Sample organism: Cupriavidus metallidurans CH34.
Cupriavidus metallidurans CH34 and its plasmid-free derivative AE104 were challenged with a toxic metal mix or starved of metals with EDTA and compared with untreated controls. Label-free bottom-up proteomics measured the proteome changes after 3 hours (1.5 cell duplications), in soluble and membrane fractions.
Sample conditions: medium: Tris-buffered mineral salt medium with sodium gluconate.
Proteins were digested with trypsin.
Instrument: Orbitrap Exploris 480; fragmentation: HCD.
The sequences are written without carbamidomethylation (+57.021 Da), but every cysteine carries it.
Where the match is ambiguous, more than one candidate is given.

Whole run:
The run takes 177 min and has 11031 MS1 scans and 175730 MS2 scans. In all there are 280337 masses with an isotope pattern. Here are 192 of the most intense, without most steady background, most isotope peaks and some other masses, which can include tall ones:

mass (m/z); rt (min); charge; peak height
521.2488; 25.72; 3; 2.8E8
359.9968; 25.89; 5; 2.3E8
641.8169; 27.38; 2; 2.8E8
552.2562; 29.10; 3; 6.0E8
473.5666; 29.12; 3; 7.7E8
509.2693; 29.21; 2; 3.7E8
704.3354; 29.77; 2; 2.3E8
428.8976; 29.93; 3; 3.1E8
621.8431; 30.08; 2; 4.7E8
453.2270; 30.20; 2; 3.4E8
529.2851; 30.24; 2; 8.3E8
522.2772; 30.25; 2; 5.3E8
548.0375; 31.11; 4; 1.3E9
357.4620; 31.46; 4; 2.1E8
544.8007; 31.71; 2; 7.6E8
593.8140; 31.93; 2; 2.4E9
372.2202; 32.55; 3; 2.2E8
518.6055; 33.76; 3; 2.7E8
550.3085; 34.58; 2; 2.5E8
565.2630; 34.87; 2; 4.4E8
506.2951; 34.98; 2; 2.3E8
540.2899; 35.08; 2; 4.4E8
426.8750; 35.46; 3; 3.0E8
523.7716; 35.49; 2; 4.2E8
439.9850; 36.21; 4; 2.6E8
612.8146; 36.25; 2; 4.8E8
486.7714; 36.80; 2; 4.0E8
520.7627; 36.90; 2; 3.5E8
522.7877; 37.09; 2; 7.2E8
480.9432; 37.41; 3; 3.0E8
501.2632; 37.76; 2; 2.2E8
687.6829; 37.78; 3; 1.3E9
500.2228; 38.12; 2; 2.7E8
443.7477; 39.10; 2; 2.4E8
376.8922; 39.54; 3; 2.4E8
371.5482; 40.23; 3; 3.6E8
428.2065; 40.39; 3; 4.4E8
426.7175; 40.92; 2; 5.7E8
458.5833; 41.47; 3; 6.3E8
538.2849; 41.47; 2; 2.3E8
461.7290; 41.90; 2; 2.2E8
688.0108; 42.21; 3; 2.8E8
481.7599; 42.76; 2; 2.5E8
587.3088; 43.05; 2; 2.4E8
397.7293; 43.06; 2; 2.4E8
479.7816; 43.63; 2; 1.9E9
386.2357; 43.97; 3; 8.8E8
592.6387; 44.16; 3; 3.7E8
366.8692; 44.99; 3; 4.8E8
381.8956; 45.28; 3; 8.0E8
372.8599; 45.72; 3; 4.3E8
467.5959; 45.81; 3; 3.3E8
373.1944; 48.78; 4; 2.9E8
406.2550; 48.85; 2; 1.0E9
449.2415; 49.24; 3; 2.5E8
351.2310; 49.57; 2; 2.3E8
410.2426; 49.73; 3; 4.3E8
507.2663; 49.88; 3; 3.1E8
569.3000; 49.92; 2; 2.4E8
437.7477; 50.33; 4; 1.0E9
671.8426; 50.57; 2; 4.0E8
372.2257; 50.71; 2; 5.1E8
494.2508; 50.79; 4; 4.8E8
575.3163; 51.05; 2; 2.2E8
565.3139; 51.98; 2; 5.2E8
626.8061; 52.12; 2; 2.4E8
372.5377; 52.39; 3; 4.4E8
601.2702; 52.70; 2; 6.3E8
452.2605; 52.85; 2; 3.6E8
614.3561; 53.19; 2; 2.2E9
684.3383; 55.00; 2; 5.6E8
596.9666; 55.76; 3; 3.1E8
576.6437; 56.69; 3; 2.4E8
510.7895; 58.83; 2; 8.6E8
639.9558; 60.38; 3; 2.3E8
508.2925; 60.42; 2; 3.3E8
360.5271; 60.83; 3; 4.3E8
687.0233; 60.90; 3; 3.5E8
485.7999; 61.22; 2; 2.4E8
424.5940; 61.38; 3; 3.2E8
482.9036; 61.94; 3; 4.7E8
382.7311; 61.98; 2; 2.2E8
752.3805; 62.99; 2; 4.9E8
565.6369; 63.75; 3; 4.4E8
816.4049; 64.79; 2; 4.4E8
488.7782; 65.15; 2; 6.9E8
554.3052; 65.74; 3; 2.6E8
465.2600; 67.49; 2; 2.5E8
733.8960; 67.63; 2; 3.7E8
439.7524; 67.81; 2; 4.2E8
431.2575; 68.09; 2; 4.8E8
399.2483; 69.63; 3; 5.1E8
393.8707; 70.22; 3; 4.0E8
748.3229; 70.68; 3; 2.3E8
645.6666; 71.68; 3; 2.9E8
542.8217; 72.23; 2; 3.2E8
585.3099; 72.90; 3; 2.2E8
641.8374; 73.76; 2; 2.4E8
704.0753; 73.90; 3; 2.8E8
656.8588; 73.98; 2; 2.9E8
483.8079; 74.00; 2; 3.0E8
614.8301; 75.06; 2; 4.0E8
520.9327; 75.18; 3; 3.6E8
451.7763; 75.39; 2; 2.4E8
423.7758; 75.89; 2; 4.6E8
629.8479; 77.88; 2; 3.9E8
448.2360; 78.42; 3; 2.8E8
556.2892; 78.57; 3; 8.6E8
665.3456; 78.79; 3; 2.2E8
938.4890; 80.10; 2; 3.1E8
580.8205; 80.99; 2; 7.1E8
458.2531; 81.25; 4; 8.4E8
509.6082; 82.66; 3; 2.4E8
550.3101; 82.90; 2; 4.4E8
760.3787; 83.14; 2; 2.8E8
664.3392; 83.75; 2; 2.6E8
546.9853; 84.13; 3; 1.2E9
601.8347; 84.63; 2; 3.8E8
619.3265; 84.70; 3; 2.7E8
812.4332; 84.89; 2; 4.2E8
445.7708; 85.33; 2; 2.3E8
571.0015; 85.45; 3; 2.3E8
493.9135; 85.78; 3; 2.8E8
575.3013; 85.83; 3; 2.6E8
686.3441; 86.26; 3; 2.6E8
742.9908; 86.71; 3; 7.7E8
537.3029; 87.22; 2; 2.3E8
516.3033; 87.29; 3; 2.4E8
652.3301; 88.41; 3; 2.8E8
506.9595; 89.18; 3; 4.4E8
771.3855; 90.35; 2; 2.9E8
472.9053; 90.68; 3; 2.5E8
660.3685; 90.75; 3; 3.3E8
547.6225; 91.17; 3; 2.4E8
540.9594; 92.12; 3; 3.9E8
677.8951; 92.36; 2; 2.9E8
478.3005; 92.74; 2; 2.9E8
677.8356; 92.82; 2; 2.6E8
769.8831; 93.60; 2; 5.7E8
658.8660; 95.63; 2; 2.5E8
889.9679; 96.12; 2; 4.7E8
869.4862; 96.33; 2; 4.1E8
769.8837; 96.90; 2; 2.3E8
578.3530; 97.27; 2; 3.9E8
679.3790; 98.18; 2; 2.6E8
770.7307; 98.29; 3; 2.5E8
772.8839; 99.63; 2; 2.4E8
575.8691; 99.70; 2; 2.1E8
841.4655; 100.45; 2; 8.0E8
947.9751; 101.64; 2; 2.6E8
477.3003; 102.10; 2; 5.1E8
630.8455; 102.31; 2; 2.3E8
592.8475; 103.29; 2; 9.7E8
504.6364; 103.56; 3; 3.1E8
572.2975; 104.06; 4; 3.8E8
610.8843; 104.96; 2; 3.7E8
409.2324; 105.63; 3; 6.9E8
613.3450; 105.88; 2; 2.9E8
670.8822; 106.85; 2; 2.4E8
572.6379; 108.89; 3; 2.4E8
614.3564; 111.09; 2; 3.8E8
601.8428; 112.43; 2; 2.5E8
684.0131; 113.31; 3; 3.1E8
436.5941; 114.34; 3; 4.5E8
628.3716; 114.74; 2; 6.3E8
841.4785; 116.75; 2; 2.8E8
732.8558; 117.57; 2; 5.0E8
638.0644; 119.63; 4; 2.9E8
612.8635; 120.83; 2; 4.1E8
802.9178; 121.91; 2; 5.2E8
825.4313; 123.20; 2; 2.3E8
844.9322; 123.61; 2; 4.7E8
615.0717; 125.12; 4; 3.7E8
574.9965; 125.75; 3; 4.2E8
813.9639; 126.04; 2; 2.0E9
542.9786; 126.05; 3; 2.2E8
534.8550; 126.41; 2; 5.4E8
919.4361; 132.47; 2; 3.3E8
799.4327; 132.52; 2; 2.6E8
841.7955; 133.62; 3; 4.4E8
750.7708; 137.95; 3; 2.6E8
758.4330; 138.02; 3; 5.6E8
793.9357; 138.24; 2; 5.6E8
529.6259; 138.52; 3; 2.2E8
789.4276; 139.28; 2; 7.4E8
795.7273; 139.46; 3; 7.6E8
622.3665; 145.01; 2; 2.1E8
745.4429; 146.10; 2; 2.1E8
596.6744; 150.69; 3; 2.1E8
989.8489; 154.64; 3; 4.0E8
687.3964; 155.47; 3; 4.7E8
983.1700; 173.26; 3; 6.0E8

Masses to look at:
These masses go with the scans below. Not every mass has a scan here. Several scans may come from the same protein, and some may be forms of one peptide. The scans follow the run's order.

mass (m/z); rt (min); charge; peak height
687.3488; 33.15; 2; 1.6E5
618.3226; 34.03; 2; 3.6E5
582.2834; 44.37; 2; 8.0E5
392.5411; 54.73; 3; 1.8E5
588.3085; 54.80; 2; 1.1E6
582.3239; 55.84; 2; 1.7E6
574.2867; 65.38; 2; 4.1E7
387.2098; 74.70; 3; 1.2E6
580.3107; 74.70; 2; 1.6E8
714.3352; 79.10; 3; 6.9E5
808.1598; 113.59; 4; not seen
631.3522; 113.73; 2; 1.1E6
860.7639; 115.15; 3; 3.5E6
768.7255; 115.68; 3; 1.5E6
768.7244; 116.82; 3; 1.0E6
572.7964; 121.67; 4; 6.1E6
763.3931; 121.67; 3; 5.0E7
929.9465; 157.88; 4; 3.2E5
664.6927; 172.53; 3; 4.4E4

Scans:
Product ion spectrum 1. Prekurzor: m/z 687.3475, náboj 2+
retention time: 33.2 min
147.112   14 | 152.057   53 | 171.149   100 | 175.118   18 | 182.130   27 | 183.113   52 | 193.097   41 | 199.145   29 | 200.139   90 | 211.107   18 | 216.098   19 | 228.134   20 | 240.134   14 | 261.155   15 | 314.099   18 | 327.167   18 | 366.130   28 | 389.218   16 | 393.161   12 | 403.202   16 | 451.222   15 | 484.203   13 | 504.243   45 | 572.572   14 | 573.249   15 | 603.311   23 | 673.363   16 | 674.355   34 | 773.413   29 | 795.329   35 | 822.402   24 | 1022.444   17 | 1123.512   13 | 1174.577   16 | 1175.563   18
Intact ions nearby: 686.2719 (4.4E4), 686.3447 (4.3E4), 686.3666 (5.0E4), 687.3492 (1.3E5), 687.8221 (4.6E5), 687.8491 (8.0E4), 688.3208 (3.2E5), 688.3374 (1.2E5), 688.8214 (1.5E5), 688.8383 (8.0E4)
Candidate: no reliable match

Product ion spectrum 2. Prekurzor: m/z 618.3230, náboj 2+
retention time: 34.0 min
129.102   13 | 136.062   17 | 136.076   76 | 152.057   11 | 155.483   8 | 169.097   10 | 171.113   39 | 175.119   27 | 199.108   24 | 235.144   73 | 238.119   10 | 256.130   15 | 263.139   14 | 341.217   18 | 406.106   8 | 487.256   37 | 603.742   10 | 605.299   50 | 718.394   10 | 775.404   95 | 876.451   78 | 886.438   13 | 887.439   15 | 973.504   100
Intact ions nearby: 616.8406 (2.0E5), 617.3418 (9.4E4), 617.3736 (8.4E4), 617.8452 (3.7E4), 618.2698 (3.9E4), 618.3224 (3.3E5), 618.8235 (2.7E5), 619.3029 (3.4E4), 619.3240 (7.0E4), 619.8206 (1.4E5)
Candidate: YVPTGISQSQR - 0.99
Protein: SDR family oxidoreductase (Rmet_1846, Q1LMA1)
Matched peaks:
- 175.12: y(1)+
- 605.30: y(5)+
- 775.40: y(7)+
- 876.45: y(8)+
- 973.50: y(9)+
- 487.26: y(9)++
- 263.14: b(2)+
- 235.14: a(2)+
- 171.11: GI internal
- 199.11: PT internal
- 238.12: PTG-H2O internal
- 256.13: PTG internal
- 136.08: immonium Y

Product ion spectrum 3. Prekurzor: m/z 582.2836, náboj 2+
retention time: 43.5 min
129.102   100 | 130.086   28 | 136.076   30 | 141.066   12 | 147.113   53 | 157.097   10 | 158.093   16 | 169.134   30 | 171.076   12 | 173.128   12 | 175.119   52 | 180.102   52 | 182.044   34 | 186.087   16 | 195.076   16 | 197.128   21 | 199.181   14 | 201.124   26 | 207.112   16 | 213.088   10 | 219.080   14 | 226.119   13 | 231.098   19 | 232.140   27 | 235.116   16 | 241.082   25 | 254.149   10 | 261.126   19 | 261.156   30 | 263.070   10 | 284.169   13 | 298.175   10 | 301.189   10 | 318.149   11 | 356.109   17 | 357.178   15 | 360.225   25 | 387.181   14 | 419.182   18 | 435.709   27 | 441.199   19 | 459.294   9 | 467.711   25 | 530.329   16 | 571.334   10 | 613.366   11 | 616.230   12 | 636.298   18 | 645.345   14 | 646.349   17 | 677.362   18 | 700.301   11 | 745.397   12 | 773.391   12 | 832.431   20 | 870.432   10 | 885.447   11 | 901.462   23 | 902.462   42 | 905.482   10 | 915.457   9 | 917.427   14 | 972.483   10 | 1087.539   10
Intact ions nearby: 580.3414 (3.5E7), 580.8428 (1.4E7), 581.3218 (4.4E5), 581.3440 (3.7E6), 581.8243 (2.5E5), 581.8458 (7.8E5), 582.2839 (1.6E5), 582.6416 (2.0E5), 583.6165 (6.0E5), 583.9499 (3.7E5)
Candidate: EEDIM(ox)AVVNK - 0.99
Protein: Co-chaperonin GroES (groES, Q1LQS5)
Matched peaks:
- 147.11: y(1)+
- 261.16: y(2)+
- 360.23: y(3)+
- 459.29: y(4)+
- 530.33: y(5)+
- 677.36: y(6)+
- 905.48: y(8)+
- 129.10: y(1)-H2O+
- 130.09: y(1)-NH3+
- 613.37: y(6)-CH4SO+
- 241.08: b(2)-H2O+
- 356.11: b(3)-H2O+
- 616.23: b(5)-H2O+
- 231.10: a(2)+
- 318.15: M(ox)AV internal

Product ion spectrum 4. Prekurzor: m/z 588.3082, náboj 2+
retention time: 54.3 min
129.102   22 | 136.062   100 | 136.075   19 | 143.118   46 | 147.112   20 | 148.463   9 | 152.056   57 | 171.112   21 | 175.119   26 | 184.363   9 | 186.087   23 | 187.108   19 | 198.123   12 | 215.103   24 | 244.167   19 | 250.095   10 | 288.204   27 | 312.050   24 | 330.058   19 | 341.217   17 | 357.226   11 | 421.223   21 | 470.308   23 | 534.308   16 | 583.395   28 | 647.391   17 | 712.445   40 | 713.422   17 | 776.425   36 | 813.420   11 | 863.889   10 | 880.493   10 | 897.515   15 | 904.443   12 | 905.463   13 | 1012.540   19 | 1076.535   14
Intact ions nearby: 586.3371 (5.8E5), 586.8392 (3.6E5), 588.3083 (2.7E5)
Candidate: VDGQELLVM(ox)R - 0.99
Protein: Co-chaperonin GroES (groES, Q1LQS5)
Matched peaks:
- 175.12: y(1)+
- 421.22: y(3)+
- 534.31: y(4)+
- 647.39: y(5)+
- 1076.54: y(9)+
- 215.10: b(2)+
- 357.23: y(3)-CH4SO+
- 470.31: y(4)-CH4SO+
- 583.40: y(5)-CH4SO+
- 897.52: y(8)-CH4SO+
- 1012.54: y(9)-CH4SO+
- 187.11: a(2)+

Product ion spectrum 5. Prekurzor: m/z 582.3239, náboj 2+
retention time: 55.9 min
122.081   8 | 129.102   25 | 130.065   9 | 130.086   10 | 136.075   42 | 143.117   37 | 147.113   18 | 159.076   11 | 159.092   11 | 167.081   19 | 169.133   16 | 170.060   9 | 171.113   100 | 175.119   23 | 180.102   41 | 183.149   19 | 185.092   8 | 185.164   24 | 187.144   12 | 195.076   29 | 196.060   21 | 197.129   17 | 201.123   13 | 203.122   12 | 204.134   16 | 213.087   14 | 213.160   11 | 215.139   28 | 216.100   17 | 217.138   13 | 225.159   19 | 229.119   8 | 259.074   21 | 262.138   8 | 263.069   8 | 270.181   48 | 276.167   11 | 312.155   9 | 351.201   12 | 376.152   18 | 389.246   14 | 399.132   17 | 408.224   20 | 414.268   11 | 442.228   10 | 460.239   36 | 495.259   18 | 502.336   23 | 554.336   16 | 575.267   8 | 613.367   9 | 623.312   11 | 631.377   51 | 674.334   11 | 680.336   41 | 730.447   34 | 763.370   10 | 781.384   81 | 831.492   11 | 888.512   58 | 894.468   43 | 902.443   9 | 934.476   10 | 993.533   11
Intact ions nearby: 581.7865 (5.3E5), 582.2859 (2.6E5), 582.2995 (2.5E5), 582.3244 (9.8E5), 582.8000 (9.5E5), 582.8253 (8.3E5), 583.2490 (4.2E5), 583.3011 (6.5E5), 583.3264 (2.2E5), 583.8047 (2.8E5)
Candidate: VAVITGGASGFGK - 0.99
Protein: SDR family oxidoreductase (Rmet_1846, Q1LMA1)
Matched peaks:
- 147.11: y(1)+
- 204.13: y(2)+
- 351.20: y(3)+
- 408.22: y(4)+
- 495.26: y(5)+
- 623.31: y(7)+
- 680.34: y(8)+
- 781.38: y(9)+
- 894.47: y(10)+
- 993.53: y(11)+
- 171.11: b(2)+
- 270.18: b(3)+
- 129.10: y(1)-H2O+
- 130.09: y(1)-NH3+
- 763.37: y(9)-H2O+
- 143.12: a(2)+
Apparently also in the isolation window: EM(ox)GTVELLTR, 2+, precursor 582.80. Ions: y(1)+ 175.12, y(2)+ 276.17, y(4)+ 502.34, y(5)+ 631.38, y(6)+ 730.45, y(7)+ 831.49, y(8)+ 888.51

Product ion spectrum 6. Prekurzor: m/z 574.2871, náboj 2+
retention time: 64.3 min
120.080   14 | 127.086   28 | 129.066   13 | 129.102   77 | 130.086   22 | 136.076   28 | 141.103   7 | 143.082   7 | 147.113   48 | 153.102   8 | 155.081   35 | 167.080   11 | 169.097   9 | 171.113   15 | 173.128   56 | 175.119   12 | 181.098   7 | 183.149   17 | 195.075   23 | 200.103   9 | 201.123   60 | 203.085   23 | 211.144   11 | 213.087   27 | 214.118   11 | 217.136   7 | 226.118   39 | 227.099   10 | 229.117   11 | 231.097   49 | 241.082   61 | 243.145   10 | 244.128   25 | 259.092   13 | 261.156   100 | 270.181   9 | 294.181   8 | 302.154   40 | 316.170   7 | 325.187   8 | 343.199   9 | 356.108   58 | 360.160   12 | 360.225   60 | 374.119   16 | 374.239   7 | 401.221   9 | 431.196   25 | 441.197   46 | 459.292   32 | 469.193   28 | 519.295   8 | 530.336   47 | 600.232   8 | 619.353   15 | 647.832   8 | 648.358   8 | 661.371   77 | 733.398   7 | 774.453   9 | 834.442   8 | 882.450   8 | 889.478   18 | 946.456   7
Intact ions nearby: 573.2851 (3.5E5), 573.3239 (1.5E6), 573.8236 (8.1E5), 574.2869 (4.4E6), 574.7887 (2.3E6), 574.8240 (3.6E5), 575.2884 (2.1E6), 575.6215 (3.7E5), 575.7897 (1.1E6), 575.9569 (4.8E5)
Against scan 3, the neutral mass is about 15.99 Da lighter. The peaks in common include that scan's y(1)+, y(2)+, y(3)+ and y(4)+. Moved by the same mass: that scan's y(6)+ to 661.37, y(8)+ to 889.48.
Candidate: EEDIMAVVNK - 0.99
Protein: Co-chaperonin GroES (groES, Q1LQS5)
Matched peaks:
- 147.11: y(1)+
- 261.16: y(2)+
- 360.23: y(3)+
- 459.29: y(4)+
- 661.37: y(6)+
- 774.45: y(7)+
- 889.48: y(8)+
- 259.09: b(2)+
- 374.12: b(3)+
- 129.10: y(1)-H2O+
- 130.09: y(1)-NH3+
- 243.15: y(2)-H2O+
- 244.13: y(2)-NH3+
- 343.20: y(3)-NH3+
- 241.08: b(2)-H2O+
- 356.11: b(3)-H2O+
- 469.19: b(4)-H2O+
- 600.23: b(5)-H2O+
- 231.10: a(2)+
- 171.11: AV internal
- 201.12: DI-CO internal
- 203.09: MA internal
- 214.12: VN internal
- 229.12: DI internal
- 270.18: AVV internal
- 302.15: MAV internal
- 316.17: IMA internal
- 360.16: DIM internal
- 401.22: MAVV internal
- 431.20: DIMA internal

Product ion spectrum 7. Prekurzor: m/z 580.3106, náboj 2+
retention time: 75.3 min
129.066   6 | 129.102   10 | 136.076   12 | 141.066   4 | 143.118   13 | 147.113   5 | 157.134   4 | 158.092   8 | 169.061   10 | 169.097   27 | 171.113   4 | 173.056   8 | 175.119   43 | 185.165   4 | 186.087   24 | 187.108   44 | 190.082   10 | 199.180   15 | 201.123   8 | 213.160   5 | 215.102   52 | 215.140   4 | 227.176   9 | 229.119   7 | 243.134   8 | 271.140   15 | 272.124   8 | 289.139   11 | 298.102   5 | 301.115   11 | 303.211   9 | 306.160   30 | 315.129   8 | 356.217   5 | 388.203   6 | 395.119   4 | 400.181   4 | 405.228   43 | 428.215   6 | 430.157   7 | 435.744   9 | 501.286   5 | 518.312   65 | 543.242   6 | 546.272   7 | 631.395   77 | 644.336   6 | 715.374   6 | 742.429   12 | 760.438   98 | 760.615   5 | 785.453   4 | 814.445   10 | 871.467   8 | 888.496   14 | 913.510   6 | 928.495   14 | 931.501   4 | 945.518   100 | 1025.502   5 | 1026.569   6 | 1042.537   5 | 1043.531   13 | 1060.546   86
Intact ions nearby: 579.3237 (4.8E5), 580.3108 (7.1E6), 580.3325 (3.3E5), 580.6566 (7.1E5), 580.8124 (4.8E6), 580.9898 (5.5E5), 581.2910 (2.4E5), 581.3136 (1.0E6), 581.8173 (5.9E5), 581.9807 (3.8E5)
Relative to scan 4, this peptide measures about 16.00 Da lighter. Recurring here: scan 4's b(2)+ and y(1)+. Moved by the same mass: scan 4's y(3)+ to 405.23, y(4)+ to 518.31, y(5)+ to 631.40, y(9)+ to 1060.55.
Candidate: VDGQELLVMR - 0.99
Protein: Co-chaperonin GroES (groES, Q1LQS5)
Matched peaks:
- 175.12: y(1)+
- 306.16: y(2)+
- 405.23: y(3)+
- 518.31: y(4)+
- 631.40: y(5)+
- 760.44: y(6)+
- 888.50: y(7)+
- 945.52: y(8)+
- 1060.55: y(9)+
- 215.10: b(2)+
- 272.12: b(3)+
- 400.18: b(4)+
- 158.09: y(1)-NH3+
- 388.20: y(3)-NH3+
- 501.29: y(4)-NH3+
- 742.43: y(6)-H2O+
- 871.47: y(7)-NH3+
- 435.74: y(7)-H2O++
- 928.50: y(8)-NH3+
- 1042.54: y(9)-H2O+
- 187.11: a(2)+
- 173.06: DG internal
- 185.17: LV-CO internal
- 186.09: GQ internal
- 199.18: LL-CO internal
- 213.16: LV internal
- 215.14: EL-CO internal
- 227.18: LL internal
- 243.13: EL internal
- 301.12: DGQ internal
- 315.13: GQE internal
- 356.22: ELL internal
- 428.22: GQEL internal
- 430.16: DGQE internal

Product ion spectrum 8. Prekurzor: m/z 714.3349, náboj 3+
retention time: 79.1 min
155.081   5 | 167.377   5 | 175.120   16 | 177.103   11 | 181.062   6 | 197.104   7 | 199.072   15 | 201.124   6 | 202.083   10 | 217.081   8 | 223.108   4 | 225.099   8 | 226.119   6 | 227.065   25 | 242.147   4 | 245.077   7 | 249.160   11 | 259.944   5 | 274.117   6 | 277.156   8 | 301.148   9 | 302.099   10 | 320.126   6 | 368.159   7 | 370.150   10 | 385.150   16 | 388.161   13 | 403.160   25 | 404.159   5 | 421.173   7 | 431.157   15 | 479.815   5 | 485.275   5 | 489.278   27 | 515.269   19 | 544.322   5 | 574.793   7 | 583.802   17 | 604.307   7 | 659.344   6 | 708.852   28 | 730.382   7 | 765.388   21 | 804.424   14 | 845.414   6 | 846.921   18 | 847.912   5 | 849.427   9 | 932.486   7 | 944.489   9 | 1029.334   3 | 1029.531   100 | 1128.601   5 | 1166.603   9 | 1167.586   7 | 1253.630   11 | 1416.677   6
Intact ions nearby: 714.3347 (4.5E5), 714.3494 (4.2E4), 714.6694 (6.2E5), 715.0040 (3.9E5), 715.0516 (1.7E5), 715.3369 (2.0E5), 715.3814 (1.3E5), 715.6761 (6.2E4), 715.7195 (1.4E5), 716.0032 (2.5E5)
Candidate: EDGFYIYSHPQSLDSVQR - 0.99
Protein: SDR family oxidoreductase (Rmet_1846, Q1LMA1)
Matched peaks:
- 175.12: y(1)+
- 489.28: y(4)+
- 604.31: y(5)+
- 804.42: y(7)+
- 932.49: y(8)+
- 1029.53: y(9)+
- 515.27: y(9)++
- 1166.60: y(10)+
- 583.80: y(10)++
- 1253.63: y(11)+
- 1416.68: y(12)+
- 708.85: y(12)++
- 765.39: y(13)++
- 846.92: y(14)++
- 245.08: b(2)+
- 302.10: b(3)+
- 574.79: y(10)-H2O++
- 227.07: b(2)-H2O+
- 431.16: b(4)-H2O+
- 217.08: a(2)+
- 197.10: SH-CO internal
- 201.12: SL internal
- 225.10: SH internal
- 226.12: PQ internal
- 249.16: YI-CO internal
- 277.16: YI internal
- 320.13: DGF internal
- 368.16: GFY internal
- 370.15: YSH-H2O internal
- 388.16: YSH internal

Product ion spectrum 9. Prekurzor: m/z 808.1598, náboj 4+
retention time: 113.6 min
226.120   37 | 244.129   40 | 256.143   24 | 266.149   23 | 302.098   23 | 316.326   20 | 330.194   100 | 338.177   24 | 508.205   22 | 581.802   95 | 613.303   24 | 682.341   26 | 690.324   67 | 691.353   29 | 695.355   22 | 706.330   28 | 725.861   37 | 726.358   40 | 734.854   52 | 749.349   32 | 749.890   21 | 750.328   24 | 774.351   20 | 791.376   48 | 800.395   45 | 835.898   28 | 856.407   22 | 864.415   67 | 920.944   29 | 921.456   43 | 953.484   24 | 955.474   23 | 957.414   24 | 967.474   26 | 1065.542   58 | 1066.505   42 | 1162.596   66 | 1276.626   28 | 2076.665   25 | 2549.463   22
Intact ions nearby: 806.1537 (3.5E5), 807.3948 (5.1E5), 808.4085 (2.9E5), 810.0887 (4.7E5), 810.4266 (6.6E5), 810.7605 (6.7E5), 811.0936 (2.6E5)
Candidate: KDPGYQGHIVNTASMAGLLNPPAMGVYNVSK - 0.90
Protein: SDR family oxidoreductase (Rmet_1846, Q1LMA1)
Matched peaks:
- 1065.54: y(10)+
- 1162.60: y(11)+
- 581.80: y(11)++
- 1276.63: y(12)+
- 695.36: y(13)++
- 244.13: b(2)+
- 691.35: b(13)++
- 734.85: b(14)++
- 800.40: b(15)++
- 835.90: b(16)++
- 864.42: b(17)++
- 920.94: b(18)++
- 226.12: b(2)-H2O+
- 682.34: b(13)-H2O++
- 725.86: b(14)-H2O++
- 726.36: b(14)-NH3++
- 791.38: b(15)-H2O++
- 266.15: PPA internal

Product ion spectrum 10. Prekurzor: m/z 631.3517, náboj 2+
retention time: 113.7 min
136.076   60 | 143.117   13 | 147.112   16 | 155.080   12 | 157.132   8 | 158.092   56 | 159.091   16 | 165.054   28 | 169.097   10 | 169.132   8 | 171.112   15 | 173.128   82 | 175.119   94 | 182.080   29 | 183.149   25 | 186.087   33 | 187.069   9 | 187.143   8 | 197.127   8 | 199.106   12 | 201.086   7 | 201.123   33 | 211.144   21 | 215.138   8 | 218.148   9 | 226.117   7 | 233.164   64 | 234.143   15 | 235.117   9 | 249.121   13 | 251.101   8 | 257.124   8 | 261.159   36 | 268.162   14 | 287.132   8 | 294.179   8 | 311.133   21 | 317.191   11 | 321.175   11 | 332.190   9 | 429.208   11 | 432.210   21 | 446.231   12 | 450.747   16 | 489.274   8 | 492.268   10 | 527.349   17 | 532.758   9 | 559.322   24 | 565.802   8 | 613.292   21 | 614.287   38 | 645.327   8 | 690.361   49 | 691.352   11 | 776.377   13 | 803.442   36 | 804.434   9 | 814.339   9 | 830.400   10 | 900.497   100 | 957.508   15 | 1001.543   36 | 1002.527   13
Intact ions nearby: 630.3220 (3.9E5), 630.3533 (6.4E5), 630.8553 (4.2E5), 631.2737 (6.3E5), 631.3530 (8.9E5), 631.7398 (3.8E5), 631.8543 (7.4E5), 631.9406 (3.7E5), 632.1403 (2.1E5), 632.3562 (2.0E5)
Candidate: IFTPLMLEAAR - 0.99
Protein: SDR family oxidoreductase (Rmet_1846, Q1LMA1)
Matched peaks:
- 175.12: y(1)+
- 317.19: y(3)+
- 446.23: y(4)+
- 559.32: y(5)+
- 690.36: y(6)+
- 803.44: y(7)+
- 900.50: y(8)+
- 450.75: y(8)++
- 1001.54: y(9)+
- 261.16: b(2)+
- 158.09: y(1)-NH3+
- 429.21: y(4)-NH3+
- 492.27: y(9)-H2O++
- 565.80: y(10)-H2O++
- 233.16: a(2)+
- 171.11: TP-CO internal
- 183.15: PL-CO internal
- 199.11: TP internal
- 201.09: EA internal
- 211.14: PL internal
- 249.12: FT internal

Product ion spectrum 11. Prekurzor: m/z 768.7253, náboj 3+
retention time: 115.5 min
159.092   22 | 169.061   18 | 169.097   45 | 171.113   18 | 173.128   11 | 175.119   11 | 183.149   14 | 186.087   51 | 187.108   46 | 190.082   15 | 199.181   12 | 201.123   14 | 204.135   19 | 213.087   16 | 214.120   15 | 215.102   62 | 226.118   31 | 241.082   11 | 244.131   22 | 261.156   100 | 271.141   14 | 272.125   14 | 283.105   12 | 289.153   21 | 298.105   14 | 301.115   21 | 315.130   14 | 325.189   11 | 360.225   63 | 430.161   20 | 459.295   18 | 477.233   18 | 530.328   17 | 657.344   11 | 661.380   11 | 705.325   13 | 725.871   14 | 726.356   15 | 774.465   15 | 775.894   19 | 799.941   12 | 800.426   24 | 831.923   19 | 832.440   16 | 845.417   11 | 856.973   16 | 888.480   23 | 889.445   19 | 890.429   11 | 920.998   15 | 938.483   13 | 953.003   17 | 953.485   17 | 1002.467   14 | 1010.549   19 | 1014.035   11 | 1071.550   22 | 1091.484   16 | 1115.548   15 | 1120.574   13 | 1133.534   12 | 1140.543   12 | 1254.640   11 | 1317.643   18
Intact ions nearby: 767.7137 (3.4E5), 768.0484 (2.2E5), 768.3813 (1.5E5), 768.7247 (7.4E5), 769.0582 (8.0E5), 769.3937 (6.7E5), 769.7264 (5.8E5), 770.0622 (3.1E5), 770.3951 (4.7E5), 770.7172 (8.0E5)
Against scan 3, this peptide measures about 1140.60 Da heavier. Shared peaks include scan 3's y(2)+, y(3)+, y(4)+ and y(5)+.
Candidate: VDGQELLVM(ox)REEDIMAVVNK - 0.98
Protein: Co-chaperonin GroES (groES, Q1LQS5)
Matched peaks:
- 261.16: y(2)+
- 360.23: y(3)+
- 459.30: y(4)+
- 530.33: y(5)+
- 661.38: y(6)+
- 774.47: y(7)+
- 831.92: y(14)++
- 888.48: y(15)++
- 953.00: y(16)++
- 215.10: b(2)+
- 272.13: b(3)+
- 921.00: y(16)-CH4SO++
- 187.11: a(2)+
- 244.13: a(3)+
- 301.12: DGQ internal
- 315.13: GQE internal
- 430.16: DGQE internal

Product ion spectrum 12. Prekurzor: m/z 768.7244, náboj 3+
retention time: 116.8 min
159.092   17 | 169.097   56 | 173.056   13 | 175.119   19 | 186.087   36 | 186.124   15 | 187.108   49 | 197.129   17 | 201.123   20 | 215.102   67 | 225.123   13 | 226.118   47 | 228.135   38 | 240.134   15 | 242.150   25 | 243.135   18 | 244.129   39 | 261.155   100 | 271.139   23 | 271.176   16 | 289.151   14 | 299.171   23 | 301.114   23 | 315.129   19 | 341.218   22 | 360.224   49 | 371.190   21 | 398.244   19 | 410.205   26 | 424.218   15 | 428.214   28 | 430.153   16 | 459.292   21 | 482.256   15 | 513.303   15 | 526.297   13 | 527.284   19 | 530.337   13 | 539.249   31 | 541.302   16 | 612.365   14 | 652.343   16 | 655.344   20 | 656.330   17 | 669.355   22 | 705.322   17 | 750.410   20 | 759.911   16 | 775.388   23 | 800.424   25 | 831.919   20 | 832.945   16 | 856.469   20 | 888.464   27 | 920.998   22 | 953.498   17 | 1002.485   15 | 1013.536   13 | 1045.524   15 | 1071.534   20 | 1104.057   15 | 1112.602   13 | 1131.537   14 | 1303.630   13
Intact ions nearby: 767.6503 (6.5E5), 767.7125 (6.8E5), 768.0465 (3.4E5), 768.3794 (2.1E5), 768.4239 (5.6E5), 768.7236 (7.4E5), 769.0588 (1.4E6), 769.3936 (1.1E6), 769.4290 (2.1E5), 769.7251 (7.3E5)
The same precursor as scan 11. Recurring here: scan 11's b(2)+, y(2)+, y(3)+, y(4)+, y(5)+, y(14)++ and y(15)++.
Candidate: VDGQELLVM(ox)REEDIMAVVNK - 0.55 / VDGQELLVMREEDIM(ox)AVVNK - 0.35
Same sequence; the site is what is uncertain.
Protein: Co-chaperonin GroES (groES, Q1LQS5)
Matched peaks under the best match:
- 261.16: y(2)+
- 360.22: y(3)+
- 459.29: y(4)+
- 530.34: y(5)+
- 652.34: y(11)++
- 775.39: y(13)++
- 831.92: y(14)++
- 888.46: y(15)++
- 1045.52: y(18)++
- 215.10: b(2)+
- 513.30: y(5)-NH3+
- 856.47: y(15)-CH4SO++
- 1013.54: y(18)-CH4SO++
- 187.11: a(2)+
- 244.13: a(3)+
- 301.11: DGQ internal
- 315.13: GQE internal
- 371.19: QEL internal
- 428.21: GQEL internal
- 430.15: DGQE internal

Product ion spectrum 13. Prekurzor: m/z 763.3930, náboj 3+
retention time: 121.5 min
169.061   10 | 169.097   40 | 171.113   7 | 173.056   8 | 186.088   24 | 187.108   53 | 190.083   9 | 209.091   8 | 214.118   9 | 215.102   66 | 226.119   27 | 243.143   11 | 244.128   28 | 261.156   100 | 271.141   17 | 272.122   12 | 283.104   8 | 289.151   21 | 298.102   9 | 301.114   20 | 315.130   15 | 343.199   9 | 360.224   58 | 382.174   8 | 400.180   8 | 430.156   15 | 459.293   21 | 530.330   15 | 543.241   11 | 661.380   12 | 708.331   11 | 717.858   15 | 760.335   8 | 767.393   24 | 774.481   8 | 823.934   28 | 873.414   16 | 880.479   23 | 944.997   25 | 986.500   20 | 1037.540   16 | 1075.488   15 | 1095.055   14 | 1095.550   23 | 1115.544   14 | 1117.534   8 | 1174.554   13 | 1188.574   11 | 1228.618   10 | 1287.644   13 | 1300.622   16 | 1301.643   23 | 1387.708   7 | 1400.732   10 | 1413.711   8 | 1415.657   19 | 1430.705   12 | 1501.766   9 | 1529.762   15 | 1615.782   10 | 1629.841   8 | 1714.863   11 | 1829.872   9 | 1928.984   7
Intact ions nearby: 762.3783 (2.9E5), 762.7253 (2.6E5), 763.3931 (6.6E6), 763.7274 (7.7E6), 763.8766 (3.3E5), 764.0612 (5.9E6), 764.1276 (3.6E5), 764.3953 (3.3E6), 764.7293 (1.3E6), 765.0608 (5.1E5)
Relative to scan 11, this peptide measures about 16.00 Da lighter. Recurring here: that scan's b(2)+, b(3)+, y(2)+, y(3)+, y(4)+ and y(5)+. Shifted by that mass, divided by the ion's charge: scan 11's y(14)++ to 823.93, y(15)++ to 880.48, y(16)++ to 945.00.
Candidate: VDGQELLVMREEDIMAVVNK - 0.99
Protein: Co-chaperonin GroES (groES, Q1LQS5)
Matched peaks:
- 261.16: y(2)+
- 360.22: y(3)+
- 459.29: y(4)+
- 530.33: y(5)+
- 717.86: y(12)++
- 767.39: y(13)++
- 823.93: y(14)++
- 880.48: y(15)++
- 945.00: y(16)++
- 1037.54: y(18)++
- 1095.06: y(19)++
- 215.10: b(2)+
- 272.12: b(3)+
- 400.18: b(4)+
- 1829.87: b(16)+
- 243.14: y(2)-H2O+
- 343.20: y(3)-NH3+
- 1629.84: y(14)-NH3+
- 382.17: b(4)-H2O+
- 187.11: a(2)+
- 244.13: a(3)+
- 171.11: AV internal
- 173.06: DG internal
- 186.09: GQ internal
- 214.12: VN internal
- 301.11: DGQ internal
- 315.13: GQE internal
- 430.16: DGQE internal
- 1095.55: y(19)++ M+1

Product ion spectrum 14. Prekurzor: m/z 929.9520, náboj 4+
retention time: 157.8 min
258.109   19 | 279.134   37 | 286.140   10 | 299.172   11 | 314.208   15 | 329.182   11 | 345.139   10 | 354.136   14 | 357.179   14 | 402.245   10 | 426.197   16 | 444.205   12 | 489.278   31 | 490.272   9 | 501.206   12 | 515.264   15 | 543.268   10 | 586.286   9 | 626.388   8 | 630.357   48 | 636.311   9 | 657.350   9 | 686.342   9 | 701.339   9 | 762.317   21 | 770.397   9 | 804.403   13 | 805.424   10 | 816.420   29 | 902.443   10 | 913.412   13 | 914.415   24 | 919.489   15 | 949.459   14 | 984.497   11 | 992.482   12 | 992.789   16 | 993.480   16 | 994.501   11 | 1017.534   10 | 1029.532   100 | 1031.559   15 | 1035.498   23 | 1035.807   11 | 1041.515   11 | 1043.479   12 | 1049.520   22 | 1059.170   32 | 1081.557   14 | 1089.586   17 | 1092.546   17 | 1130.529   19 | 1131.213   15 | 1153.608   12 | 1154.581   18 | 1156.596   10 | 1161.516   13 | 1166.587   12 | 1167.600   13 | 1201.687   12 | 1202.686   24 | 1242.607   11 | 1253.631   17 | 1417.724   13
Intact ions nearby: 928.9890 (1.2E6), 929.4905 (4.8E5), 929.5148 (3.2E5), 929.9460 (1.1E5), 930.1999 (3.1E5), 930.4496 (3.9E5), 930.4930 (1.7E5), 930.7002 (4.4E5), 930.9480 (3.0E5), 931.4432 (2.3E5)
Relative to scan 8, the neutral mass is about 1575.80 Da heavier. Recurring here: scan 8's y(4)+, y(9)+, y(9)++, y(10)+ and y(11)+.
Candidate: VSAADVAQMTFDAIREDGFYIYSHPQSLDSVQR - 0.90
Protein: SDR family oxidoreductase (Rmet_1846, Q1LMA1)
Matched peaks:
- 402.25: y(3)+
- 489.28: y(4)+
- 1029.53: y(9)+
- 515.26: y(9)++
- 1166.59: y(10)+
- 1253.63: y(11)+
- 992.48: y(25)+++
- 329.18: b(4)+
- 444.21: b(5)+
- 543.27: b(6)+
- 586.29: y(5)-H2O+
- 426.20: b(5)-H2O+
- 258.11: AAD internal
- 286.14: ADV internal
- 299.17: VAQ internal
- 345.14: SAAD internal
- 357.18: AADV internal
- 1167.60: y(10)+ M+1

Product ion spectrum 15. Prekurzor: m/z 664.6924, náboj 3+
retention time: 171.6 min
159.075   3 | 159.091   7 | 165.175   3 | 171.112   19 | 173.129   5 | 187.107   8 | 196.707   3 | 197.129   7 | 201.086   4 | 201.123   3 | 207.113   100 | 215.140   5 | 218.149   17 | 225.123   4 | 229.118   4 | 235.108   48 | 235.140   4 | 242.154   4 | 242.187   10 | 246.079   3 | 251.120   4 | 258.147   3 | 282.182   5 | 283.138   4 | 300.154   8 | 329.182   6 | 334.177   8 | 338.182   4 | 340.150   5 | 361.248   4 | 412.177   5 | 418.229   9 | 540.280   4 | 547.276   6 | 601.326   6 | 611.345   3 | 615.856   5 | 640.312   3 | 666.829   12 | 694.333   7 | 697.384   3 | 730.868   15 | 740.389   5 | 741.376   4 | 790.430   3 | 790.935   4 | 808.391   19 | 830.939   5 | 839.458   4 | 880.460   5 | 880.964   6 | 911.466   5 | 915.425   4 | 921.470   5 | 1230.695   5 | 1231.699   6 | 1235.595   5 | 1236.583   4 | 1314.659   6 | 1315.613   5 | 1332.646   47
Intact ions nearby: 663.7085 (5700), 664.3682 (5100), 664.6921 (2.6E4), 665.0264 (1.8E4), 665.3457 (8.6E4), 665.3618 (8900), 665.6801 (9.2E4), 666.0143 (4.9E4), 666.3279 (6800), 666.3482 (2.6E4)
Candidate: LGGGQFLLLDFSNPASVTR - 0.45 / PIGSFLFSGPTGVGKTEVAK - 0.05
More than one peptide fits the precursor and some of the fragments.
Protein: Uncharacterized protein (Rmet_2158, Q1LLD9), if the peptide is right
Matched peaks under the best match:
- 547.28: y(10)++
- 790.43: y(14)++
- 911.47: y(17)++
- 171.11: b(2)+
- 258.15: y(5)-H2O++
- 790.94: y(14)++ M+1

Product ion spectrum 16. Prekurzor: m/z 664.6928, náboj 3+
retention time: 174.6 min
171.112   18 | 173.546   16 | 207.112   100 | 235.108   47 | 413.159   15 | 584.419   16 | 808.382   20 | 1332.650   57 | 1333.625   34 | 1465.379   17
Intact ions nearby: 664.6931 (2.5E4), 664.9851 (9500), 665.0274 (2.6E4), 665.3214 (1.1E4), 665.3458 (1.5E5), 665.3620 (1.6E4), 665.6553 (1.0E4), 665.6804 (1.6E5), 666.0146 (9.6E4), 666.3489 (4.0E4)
Candidate: LGGGQFLLLDFSNPASVTR - 0.60
Protein: Uncharacterized protein (Rmet_2158, Q1LLD9), if the peptide is right
Matched peaks:
- 171.11: b(2)+

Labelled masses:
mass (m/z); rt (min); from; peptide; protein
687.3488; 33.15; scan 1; unknown; -
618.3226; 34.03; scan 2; YVPTGISQSQR; SDR family oxidoreductase (Q1LMA1)
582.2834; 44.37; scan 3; EEDIM(ox)AVVNK; groES
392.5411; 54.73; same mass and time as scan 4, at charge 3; VDGQELLVM(ox)R; groES
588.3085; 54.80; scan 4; VDGQELLVM(ox)R; groES
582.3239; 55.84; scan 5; VAVITGGASGFGK; SDR family oxidoreductase (Q1LMA1)
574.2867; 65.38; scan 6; EEDIMAVVNK; groES
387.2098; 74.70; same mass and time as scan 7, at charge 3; VDGQELLVMR; groES
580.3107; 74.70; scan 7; VDGQELLVMR; groES
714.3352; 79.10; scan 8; EDGFYIYSHPQSLDSVQR; SDR family oxidoreductase (Q1LMA1)
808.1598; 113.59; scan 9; KDPGYQGHIVNTASMAGLLNPPAMGVYNVSK; SDR family oxidoreductase (Q1LMA1)
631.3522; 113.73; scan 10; IFTPLMLEAAR; SDR family oxidoreductase (Q1LMA1)
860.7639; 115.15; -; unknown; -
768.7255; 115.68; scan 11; VDGQELLVM(ox)REEDIMAVVNK; groES
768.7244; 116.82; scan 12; VDGQELLVM(ox)REEDIMAVVNK (site uncertain); groES
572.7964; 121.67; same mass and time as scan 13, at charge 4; VDGQELLVMREEDIMAVVNK; groES
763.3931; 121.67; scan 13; VDGQELLVMREEDIMAVVNK; groES
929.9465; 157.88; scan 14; VSAADVAQMTFDAIREDGFYIYSHPQSLDSVQR; SDR family oxidoreductase (Q1LMA1)
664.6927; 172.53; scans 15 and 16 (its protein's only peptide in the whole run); LGGGQFLLLDFSNPASVTR (uncertain); Uncharacterized protein (Q1LLD9), if the peptide is right (rests on one peptide)

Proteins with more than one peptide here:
- Scans 2, 5, 8, 9, 10 and 14: 6 peptides of SDR family oxidoreductase (Rmet_1846, Q1LMA1). These scans cover residues 8-20, 124-165, 195-205 and 237-269 of its 300 residues.
- Scans 3, 4, 6, 7, 11, 12 and 13: 3 peptides of Co-chaperonin GroES (groES, Q1LQS5). These scans cover residues 77-96 of its 96 residues.